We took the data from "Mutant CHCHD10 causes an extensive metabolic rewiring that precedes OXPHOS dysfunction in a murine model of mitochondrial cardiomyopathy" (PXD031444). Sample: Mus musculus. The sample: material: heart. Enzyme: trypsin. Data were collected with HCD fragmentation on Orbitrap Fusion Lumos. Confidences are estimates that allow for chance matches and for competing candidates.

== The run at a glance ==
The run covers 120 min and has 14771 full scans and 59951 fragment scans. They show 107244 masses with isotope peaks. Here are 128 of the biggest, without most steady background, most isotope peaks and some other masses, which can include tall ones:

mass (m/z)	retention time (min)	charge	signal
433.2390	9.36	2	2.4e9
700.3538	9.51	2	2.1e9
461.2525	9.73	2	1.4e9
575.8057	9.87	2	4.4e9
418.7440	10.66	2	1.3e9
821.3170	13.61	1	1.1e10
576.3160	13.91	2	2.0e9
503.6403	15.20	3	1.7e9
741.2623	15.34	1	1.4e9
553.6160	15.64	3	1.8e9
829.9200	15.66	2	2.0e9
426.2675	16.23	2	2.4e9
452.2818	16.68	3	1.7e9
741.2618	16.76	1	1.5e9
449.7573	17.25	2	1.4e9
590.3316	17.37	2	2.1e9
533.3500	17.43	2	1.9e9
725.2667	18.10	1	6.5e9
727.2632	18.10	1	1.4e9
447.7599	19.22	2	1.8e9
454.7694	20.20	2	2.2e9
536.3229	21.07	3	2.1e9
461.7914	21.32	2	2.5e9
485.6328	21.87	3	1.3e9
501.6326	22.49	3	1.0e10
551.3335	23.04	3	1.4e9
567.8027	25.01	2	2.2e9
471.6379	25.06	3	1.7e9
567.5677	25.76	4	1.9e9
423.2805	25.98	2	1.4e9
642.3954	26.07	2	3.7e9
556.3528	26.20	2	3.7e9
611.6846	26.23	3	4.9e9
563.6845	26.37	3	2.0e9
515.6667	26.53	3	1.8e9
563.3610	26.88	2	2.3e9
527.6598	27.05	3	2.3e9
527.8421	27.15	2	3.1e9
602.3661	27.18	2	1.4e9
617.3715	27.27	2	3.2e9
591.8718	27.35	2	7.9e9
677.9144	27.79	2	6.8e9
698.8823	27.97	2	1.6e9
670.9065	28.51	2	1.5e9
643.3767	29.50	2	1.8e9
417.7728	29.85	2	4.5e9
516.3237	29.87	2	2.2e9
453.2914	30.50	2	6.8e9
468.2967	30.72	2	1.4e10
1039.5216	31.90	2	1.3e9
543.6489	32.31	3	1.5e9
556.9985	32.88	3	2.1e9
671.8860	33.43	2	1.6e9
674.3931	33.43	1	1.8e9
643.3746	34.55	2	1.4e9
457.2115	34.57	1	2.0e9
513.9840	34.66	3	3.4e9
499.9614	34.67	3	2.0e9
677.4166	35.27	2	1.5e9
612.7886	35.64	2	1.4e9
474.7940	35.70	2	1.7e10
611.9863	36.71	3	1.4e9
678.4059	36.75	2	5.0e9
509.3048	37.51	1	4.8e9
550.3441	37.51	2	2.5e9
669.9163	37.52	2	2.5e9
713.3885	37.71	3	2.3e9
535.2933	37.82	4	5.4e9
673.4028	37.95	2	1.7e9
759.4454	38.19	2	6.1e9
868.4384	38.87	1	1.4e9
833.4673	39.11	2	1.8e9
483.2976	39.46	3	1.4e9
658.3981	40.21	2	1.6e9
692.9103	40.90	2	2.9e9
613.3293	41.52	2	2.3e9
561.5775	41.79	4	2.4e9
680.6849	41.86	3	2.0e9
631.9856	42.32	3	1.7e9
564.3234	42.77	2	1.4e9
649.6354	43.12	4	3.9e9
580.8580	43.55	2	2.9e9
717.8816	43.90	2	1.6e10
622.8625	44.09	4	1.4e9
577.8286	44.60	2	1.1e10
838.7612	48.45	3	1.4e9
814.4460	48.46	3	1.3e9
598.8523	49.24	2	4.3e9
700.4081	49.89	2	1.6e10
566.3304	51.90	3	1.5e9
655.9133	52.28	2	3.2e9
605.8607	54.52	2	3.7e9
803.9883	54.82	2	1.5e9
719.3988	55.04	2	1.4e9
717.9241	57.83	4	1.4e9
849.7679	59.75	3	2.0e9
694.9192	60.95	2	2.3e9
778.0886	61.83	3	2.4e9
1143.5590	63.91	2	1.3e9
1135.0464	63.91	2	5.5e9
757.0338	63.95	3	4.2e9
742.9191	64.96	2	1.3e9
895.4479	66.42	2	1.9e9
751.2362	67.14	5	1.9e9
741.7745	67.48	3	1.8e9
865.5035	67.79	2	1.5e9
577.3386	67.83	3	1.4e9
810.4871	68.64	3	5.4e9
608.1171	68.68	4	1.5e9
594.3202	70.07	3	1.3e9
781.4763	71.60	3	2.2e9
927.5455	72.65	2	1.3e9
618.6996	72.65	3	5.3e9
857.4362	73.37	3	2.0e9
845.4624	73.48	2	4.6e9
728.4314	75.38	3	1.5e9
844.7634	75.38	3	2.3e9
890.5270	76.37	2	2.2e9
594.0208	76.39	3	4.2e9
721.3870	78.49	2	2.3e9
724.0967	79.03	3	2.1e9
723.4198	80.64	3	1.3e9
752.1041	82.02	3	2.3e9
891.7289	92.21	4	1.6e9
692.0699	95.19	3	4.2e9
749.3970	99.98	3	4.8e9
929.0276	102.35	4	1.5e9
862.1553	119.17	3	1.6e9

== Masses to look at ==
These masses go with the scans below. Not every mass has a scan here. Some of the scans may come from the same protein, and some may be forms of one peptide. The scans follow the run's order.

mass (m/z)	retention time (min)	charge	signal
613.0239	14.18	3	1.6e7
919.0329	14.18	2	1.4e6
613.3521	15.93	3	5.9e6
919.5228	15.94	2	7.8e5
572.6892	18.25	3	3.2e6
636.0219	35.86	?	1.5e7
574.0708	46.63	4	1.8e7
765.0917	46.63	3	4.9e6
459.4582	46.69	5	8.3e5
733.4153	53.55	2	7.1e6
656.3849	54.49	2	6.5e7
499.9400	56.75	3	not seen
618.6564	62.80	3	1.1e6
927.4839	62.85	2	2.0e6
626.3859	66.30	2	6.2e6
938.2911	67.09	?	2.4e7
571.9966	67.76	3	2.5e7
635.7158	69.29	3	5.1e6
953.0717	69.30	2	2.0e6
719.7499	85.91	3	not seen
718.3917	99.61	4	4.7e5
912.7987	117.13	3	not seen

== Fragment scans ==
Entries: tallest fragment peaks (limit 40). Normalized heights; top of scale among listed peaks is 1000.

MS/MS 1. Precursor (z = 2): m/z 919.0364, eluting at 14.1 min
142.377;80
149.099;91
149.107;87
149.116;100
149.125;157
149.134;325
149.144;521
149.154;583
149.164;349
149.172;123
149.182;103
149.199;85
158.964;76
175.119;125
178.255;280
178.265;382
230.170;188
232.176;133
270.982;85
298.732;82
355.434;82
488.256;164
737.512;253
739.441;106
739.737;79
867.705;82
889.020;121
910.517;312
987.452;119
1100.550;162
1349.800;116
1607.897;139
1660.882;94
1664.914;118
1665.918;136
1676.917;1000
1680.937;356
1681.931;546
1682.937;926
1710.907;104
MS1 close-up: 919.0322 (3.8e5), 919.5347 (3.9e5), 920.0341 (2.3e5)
Assignment: (tmtpro)-K(tmtpro)IQNQEQQGR
How sure: very strong, 98%
From: Titin (Ttn, A2ASS6)
Marked peaks: 175.119 y1, 488.256 y4, 737.512 b1, 739.441 b7^2, 910.517 prec-NH3^2, 987.452 y8, 1100.550 y9, 1349.800 b6

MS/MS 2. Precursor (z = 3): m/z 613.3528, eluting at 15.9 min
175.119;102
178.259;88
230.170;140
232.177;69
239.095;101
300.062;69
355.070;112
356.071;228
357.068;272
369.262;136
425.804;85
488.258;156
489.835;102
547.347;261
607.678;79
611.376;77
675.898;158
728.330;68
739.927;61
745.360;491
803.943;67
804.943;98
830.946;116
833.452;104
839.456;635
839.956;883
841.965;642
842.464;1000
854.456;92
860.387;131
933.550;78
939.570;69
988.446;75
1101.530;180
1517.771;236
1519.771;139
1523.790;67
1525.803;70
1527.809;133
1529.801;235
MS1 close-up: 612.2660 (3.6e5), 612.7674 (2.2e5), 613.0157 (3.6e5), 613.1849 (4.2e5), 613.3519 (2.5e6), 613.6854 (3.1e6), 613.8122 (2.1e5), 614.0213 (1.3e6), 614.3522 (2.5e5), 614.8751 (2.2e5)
Compared with scan 1, this peptide measures about 0.98 Da heavier. The peaks in common include scan 1's y1 and y4. Moved by the same mass, divided by the ion's charge: scan 1's b7^2 to 739.927, y8 to 988.446, y9 to 1101.530.
Assignment: (tmtpro)-K(tmtpro)IQN(deam)QEQQGR
How sure: very strong, 99%
From: Titin (Ttn, A2ASS6)
Marked peaks: 175.119 y1, 369.262 b1^2, 425.804 b2^2, 488.258 y4, 489.835 b3^2, 547.347 b4^2, 607.678 prec-NH3^3, 611.376 b5^2, 675.898 b6^2, 728.330 y6-NH3, 739.927 b7^2, 745.360 y6, 860.387 y7, 988.446 y8, 1101.530 y9

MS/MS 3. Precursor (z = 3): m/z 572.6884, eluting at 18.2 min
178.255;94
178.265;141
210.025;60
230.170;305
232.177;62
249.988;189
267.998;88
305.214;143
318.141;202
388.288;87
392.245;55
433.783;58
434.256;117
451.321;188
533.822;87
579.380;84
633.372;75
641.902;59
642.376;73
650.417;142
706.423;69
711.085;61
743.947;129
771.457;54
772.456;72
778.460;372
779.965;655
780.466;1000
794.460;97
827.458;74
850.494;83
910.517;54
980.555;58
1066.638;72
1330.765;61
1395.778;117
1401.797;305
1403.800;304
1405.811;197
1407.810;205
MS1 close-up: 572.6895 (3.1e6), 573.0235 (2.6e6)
Assignment: (tmtpro)-EK(tmtpro)AEAQK(tmtpro)
How sure: very strong, 99%
From: Inter alpha-trypsin inhibitor, heavy chain 4 (Itih4, A6X935)
Marked peaks: 305.214 tag ion, 433.783 b2^2, 434.256 b1, 451.321 y1, 533.822 b4^2, 579.380 y2, 633.372 b6^2, 641.902 y6^2, 650.417 y3, 850.494 y5, 1066.638 b4

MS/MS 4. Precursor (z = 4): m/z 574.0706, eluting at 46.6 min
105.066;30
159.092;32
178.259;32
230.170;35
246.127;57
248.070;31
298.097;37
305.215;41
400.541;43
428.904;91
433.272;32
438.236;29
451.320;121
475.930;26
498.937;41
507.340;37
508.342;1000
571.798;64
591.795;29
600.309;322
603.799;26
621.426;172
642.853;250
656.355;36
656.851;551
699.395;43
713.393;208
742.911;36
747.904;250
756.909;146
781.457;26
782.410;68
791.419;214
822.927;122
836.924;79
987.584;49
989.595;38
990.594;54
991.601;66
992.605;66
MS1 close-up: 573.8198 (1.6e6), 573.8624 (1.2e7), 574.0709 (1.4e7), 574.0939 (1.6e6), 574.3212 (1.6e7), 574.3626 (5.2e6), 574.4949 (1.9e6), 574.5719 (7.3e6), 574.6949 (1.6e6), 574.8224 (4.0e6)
Assignment: (tmtpro)-QASHREEGILSC(cam)IGK(tmtpro)
How sure: very strong, 99%
From: Titin (Ttn, A2ASS6)
Marked peaks: 248.070 internal-SC(cam), 305.215 tag ion, 400.541 b8^3, 433.272 b1, 438.236 b9^3, 451.320 y1, 475.930 b10^3, 508.342 y2, 571.798 b7^2, 591.795 b8-NH3^2, 600.309 b8^2, 621.426 y3, 656.851 b9^2, 713.393 b10^2, 747.904 b11-H2O^2, 756.909 b11^2, 781.457 y4, 836.924 b12^2

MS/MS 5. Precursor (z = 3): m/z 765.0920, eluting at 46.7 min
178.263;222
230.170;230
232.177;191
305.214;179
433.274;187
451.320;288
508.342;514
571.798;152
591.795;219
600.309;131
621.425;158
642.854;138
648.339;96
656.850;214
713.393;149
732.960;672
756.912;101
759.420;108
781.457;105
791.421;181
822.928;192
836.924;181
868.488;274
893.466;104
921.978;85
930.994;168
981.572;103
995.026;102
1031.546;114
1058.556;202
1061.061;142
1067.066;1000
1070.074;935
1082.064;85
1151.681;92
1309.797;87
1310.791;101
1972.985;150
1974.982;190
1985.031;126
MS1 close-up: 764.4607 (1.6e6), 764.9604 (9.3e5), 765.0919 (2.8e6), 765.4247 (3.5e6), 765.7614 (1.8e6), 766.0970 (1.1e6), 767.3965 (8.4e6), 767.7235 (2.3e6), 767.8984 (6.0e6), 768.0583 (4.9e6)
The same neutral mass as scan 4, at another charge and at about the same time. Recurring here: that scan's b9^2, b10^2, b11^2, b12^2, y1, y2, y3 and y4.
Assignment: (tmtpro)-QASHREEGILSC(cam)IGK(tmtpro)
How sure: very strong, 99%
From: Titin (Ttn, A2ASS6)
Marked peaks: 305.214 tag ion, 433.274 b1, 451.320 y1, 508.342 y2, 571.798 b7^2, 591.795 b8-NH3^2, 600.309 b8^2, 621.425 y3, 648.339 b9-NH3^2, 656.850 b9^2, 713.393 b10^2, 756.912 b11^2, 759.420 prec-NH3^3, 781.457 y4, 836.924 b12^2, 868.488 y5, 893.466 b13^2, 921.978 b14^2, 930.994 y14^2, 981.572 y6, 1151.681 y8

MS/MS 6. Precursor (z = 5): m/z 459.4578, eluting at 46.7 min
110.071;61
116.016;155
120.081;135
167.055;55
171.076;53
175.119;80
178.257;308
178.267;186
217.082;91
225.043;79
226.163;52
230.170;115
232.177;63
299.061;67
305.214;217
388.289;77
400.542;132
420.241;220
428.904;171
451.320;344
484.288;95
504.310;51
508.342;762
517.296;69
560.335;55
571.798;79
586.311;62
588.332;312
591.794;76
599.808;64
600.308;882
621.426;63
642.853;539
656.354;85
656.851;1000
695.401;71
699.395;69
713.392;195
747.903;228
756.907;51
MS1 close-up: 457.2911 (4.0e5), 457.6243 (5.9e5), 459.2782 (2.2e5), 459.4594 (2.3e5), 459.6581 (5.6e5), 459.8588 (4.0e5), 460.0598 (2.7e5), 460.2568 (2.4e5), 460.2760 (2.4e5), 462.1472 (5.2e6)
Same neutral mass as scan 4, at another charge and at about the same time. Shared peaks include scan 4's b8^2, b8^3, b9^2, b10^2, b11^2, y1, y2 and y3.
Assignment: (tmtpro)-QASHREEGILSC(cam)IGK(tmtpro)
How sure: very strong, 99%
From: Titin (Ttn, A2ASS6)
Marked peaks: 110.071 H immonium, 226.163 y1^2, 305.214 tag ion, 400.542 b8^3, 451.320 y1, 504.310 b2, 508.342 y2, 571.798 b7^2, 591.794 b8-NH3^2, 600.308 b8^2, 621.426 y3, 656.851 b9^2, 713.392 b10^2, 747.903 b11-H2O^2, 756.907 b11^2

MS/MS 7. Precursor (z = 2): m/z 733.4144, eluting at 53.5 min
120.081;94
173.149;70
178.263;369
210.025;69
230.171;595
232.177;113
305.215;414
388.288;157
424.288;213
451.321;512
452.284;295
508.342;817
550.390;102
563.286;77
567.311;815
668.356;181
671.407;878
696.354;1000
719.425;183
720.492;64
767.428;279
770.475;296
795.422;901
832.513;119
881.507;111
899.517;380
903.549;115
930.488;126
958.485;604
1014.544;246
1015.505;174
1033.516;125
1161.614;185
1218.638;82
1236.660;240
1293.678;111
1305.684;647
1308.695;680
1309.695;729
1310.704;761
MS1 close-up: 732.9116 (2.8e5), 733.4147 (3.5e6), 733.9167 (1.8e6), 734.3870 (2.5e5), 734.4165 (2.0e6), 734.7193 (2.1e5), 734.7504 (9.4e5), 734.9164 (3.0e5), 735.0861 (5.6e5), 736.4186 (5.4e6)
Assignment: (tmtpro)-FDEVYGK(tmtpro)
How sure: very strong, 99%
From: Pentatricopeptide repeat-containing protein 2, mitochondrial (Ptcd2, Q8R3K3)
Marked peaks: 120.081 F immonium, 305.215 tag ion, 424.288 a1, 451.321 y1, 452.284 b1, 508.342 y2, 567.311 b2, 668.356 a3, 671.407 y3, 696.354 b3, 767.428 a4, 770.475 y4, 795.422 b4, 881.507 y5-H2O, 899.517 y5, 930.488 a5, 958.485 b5, 1014.544 y6, 1015.505 b6

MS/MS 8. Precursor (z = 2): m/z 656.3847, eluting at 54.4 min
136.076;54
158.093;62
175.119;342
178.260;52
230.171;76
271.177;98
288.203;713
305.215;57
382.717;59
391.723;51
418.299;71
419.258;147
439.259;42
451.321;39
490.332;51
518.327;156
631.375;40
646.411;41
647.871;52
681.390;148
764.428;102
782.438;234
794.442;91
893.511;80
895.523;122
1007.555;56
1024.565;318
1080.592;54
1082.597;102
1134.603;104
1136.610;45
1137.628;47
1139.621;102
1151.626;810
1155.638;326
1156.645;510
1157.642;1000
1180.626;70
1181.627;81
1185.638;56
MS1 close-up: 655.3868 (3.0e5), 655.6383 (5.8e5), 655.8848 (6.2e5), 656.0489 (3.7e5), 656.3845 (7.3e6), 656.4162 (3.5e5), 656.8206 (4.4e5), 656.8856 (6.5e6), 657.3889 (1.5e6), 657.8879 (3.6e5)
Assignment: (tmtpro)-NVYTLEIR
How sure: very strong, 99%
From: Titin (Ttn, A2ASS6)
Marked peaks: 136.076 Y immonium, 158.093 y1-NH3, 175.119 y1, 271.177 y2-NH3, 288.203 y2, 305.215 tag ion, 419.258 b1, 490.332 a2, 518.327 b2, 631.375 y5, 647.871 prec-NH3^2, 681.390 b3, 764.428 b4-H2O, 782.438 b4, 794.442 y6, 893.511 y7, 895.523 b5, 1024.565 b6

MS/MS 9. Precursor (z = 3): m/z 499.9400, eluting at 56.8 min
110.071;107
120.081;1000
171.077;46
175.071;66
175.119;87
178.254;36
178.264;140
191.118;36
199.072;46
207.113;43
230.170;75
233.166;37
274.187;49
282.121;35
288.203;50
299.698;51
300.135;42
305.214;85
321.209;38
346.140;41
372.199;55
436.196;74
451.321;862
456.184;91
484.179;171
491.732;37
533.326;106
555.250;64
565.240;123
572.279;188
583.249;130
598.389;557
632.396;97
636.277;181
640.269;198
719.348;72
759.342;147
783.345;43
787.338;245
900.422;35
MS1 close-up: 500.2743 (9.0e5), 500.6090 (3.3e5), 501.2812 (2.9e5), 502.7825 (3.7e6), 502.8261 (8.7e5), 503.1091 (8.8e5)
Assignment: DSSGHVGFIFK(tmtpro)
How sure: very strong, 99%
From: Syntenin-1 (Sdcbp, O08992)
Marked peaks: 110.071 H immonium, 120.081 F immonium, 175.071 a2, 282.121 internal-SGH, 299.698 y2^2, 305.214 tag ion, 451.321 y1, 456.184 a5, 484.179 b5, 555.250 a6, 565.240 b6-H2O, 583.249 b6, 598.389 y2, 640.269 b7, 759.342 a8, 787.338 b8, 900.422 b9

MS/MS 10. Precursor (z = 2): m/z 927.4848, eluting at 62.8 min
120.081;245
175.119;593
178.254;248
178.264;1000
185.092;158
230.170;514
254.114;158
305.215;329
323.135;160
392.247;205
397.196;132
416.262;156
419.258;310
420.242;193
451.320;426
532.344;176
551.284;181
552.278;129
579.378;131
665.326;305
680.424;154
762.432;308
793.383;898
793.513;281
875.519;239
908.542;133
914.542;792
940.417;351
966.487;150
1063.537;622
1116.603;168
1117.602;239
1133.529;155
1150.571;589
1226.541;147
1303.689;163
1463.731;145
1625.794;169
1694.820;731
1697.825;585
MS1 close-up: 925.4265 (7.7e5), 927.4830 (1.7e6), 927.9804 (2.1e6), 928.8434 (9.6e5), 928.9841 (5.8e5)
Assignment: (tmtpro)-SC(cam)WSDASQVILQR
How sure: very strong, 99%
From: Alpha-ketoglutarate-dependent dioxygenase alkB homolog 7, mitochondrial (Alkbh7, Q9D6Z0)
Marked peaks: 175.119 y1, 305.215 tag ion, 392.247 b1, 416.262 y3, 552.278 b2, 914.542 y8, 940.417 b5, 1116.603 y10, 1226.541 b8

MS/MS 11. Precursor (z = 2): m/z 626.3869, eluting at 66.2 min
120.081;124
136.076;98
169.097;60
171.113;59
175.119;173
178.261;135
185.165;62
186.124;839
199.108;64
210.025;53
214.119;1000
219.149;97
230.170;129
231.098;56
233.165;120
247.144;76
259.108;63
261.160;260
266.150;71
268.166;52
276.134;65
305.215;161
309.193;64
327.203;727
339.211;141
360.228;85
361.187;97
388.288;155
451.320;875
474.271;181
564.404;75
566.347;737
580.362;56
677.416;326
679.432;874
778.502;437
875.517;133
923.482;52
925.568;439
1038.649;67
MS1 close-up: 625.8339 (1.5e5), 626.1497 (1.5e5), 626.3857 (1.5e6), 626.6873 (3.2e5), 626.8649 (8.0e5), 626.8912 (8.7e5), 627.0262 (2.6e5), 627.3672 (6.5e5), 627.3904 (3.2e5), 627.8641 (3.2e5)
Assignment: NVIFVIDK(tmtpro)
How sure: very strong, 99%
From: Inter alpha-trypsin inhibitor, heavy chain 4 (Itih4, A6X935)
Marked peaks: 120.081 F immonium, 186.124 a2, 214.119 b2, 219.149 internal-FV-CO, 233.165 internal-IF-CO, 247.144 internal-FV, 261.160 internal-IF, 305.215 tag ion, 309.193 b3-H2O, 327.203 b3, 360.228 internal-VIF, 451.320 y1, 474.271 b4, 566.347 y2, 679.432 y3, 778.502 y4, 925.568 y5, 1038.649 y6

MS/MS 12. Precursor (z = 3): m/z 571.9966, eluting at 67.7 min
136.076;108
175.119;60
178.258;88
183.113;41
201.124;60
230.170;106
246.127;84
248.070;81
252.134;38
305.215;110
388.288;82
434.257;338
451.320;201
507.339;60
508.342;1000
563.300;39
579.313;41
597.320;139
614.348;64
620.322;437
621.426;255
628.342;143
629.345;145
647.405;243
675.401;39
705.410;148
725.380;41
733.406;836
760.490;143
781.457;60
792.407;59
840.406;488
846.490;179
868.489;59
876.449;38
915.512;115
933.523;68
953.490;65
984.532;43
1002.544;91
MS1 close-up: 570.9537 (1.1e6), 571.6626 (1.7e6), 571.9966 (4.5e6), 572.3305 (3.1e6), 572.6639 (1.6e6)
Compared with scan 6, the neutral mass is about 579.28 Da lighter. The peaks in common include that scan's y1, y2 and y3.
Assignment: (tmtpro)-EEGILSC(cam)IGK(tmtpro)
How sure: very strong, 99%
From: Titin (Ttn, A2ASS6)
Marked peaks: 183.113 internal-LS-H2O, 201.124 internal-LS, 248.070 internal-SC(cam), 305.215 tag ion, 434.257 b1, 451.320 y1, 508.342 y2, 563.300 b2, 620.322 b3, 621.426 y3, 705.410 a4, 733.406 b4, 781.457 y4, 846.490 b5, 868.489 y5, 915.512 b6-H2O, 933.523 b6

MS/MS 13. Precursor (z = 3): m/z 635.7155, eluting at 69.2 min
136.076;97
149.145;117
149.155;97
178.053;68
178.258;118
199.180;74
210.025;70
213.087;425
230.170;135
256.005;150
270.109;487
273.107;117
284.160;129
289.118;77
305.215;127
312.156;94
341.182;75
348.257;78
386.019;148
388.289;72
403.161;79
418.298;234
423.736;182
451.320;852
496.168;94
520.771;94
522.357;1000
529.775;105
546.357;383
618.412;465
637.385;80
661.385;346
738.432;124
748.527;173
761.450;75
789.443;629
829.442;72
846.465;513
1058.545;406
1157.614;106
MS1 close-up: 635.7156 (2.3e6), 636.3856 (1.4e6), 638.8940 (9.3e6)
Assignment: (tmtpro)-LQDQGPDVLLAK(tmtpro)
How sure: very strong, 99%
From: Inter alpha-trypsin inhibitor, heavy chain 4 (Itih4, A6X935)
Marked peaks: 213.087 internal-PD, 270.109 internal-GPD, 305.215 tag ion, 312.156 internal-PDV, 418.298 b1, 451.320 y1, 522.357 y2, 546.357 b2, 618.412 y3-NH3, 661.385 b3, 748.527 y4, 761.450 a4, 789.443 b4, 829.442 b5-NH3, 846.465 b5, 1058.545 b7, 1157.614 b8

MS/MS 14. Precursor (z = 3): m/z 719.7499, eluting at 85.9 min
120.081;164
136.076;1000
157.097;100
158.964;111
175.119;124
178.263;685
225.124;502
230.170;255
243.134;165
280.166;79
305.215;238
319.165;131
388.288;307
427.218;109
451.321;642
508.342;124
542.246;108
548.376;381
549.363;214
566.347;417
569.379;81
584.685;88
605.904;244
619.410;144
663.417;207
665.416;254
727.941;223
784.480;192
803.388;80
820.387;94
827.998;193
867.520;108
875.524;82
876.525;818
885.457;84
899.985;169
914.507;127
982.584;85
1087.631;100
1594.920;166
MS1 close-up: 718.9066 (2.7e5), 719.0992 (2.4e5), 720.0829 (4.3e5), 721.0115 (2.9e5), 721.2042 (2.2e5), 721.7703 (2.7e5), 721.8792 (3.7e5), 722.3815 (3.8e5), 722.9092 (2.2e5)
Assignment: (ac)-SLYPSLEDLK(tmtpro)VDK(tmtpro)
How sure: very strong, 99%
From: Syntenin-1 (Sdcbp, O08992)
Marked peaks: 136.076 Y immonium, 225.124 b2-H2O, 243.134 b2, 305.215 tag ion, 427.218 internal-PSLE, 451.321 y1, 542.246 internal-PSLED, 549.363 y4^2, 566.347 y2, 584.685 y10^3, 605.904 y5^2, 663.417 y6^2, 665.416 y3, 727.941 y7^2, 784.480 y8^2, 827.998 y9^2, 867.520 y10-H2O^2, 876.525 y10^2

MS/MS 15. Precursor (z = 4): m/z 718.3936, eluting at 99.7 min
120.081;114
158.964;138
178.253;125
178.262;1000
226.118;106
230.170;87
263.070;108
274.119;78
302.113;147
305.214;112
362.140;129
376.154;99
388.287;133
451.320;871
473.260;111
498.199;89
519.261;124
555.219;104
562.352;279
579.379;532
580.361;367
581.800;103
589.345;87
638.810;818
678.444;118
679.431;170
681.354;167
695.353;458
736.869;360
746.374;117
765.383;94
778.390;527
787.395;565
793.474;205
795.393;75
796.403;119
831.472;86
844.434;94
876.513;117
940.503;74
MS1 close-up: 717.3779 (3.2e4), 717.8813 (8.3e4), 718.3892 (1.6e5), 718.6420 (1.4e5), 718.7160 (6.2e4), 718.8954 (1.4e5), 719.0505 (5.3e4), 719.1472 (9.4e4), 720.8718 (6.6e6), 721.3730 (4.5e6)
Assignment: (tmtpro)-FHIENTDDLTTLIIM(ox)DVQK(tmtpro)
How sure: very strong, 99%
From: Titin (Ttn, A2ASS6)
Marked peaks: 120.081 F immonium, 263.070 internal-M(ox)D, 305.214 tag ion, 362.140 internal-M(ox)DV, 376.154 internal-IM(ox)D, 451.320 y1, 473.260 b5^2, 562.352 y2-NH3, 579.379 y2, 589.345 b2, 638.810 b8^2, 678.444 y3, 695.353 b9^2, 736.869 b10-H2O^2, 787.395 b11-H2O^2, 793.474 y4, 796.403 b11^2, 831.472 b4, 844.434 b12-NH3^2, 876.513 y5-CH4SO, 940.503 y5

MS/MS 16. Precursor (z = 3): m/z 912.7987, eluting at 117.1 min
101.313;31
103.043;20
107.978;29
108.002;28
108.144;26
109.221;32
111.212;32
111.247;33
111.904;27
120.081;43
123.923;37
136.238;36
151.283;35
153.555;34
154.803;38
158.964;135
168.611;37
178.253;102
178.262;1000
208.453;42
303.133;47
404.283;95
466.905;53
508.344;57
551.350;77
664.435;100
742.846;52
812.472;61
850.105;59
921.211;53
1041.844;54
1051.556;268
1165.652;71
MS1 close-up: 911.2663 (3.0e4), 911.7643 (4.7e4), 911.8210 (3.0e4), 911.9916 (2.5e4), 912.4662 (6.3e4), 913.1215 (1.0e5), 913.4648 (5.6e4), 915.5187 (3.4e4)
Assignment: unidentified

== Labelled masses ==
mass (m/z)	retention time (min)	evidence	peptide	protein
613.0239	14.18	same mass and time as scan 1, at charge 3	(tmtpro)-K(tmtpro)IQNQEQQGR	Ttn
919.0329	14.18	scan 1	(tmtpro)-K(tmtpro)IQNQEQQGR	Ttn
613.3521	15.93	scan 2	(tmtpro)-K(tmtpro)IQN(deam)QEQQGR	Ttn
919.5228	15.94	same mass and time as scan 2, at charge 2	(tmtpro)-K(tmtpro)IQN(deam)QEQQGR	Ttn
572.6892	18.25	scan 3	(tmtpro)-EK(tmtpro)AEAQK(tmtpro)	Itih4
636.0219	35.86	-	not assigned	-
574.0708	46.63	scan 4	(tmtpro)-QASHREEGILSC(cam)IGK(tmtpro)	Ttn
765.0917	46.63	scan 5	(tmtpro)-QASHREEGILSC(cam)IGK(tmtpro)	Ttn
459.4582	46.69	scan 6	(tmtpro)-QASHREEGILSC(cam)IGK(tmtpro)	Ttn
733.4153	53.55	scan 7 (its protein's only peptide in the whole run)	(tmtpro)-FDEVYGK(tmtpro)	Ptcd2 (rests on one peptide)
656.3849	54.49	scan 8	(tmtpro)-NVYTLEIR	Ttn
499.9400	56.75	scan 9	DSSGHVGFIFK(tmtpro)	Sdcbp
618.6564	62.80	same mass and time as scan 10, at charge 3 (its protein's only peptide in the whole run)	(tmtpro)-SC(cam)WSDASQVILQR	Alkbh7 (rests on one peptide)
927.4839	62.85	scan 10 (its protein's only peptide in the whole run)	(tmtpro)-SC(cam)WSDASQVILQR	Alkbh7 (rests on one peptide)
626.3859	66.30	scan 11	NVIFVIDK(tmtpro)	Itih4
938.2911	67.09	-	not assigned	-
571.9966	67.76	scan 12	(tmtpro)-EEGILSC(cam)IGK(tmtpro)	Ttn
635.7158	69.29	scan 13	(tmtpro)-LQDQGPDVLLAK(tmtpro)	Itih4
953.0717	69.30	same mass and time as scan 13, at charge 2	(tmtpro)-LQDQGPDVLLAK(tmtpro)	Itih4
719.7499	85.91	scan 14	(ac)-SLYPSLEDLK(tmtpro)VDK(tmtpro)	Sdcbp
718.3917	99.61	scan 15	(tmtpro)-FHIENTDDLTTLIIM(ox)DVQK(tmtpro)	Ttn
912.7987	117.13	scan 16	not assigned	-

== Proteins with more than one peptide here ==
- Scans 1, 2, 4, 5, 6, 8, 12 and 15: 5 peptides of Titin (Ttn, A2ASS6). These scans cover residues 34887-34901, 34976-34983 and 35157-35185 of its 35213 residues.
- Scans 3, 11 and 13: 3 peptides of Inter alpha-trypsin inhibitor, heavy chain 4 (Itih4, A6X935). These scans cover residues 97-103, 274-281 and 497-508 of its 942 residues.
- Scans 9 and 14: 2 peptides of Syntenin-1 (Sdcbp, O08992). These scans cover residues 2-14 and 205-215 of its 299 residues.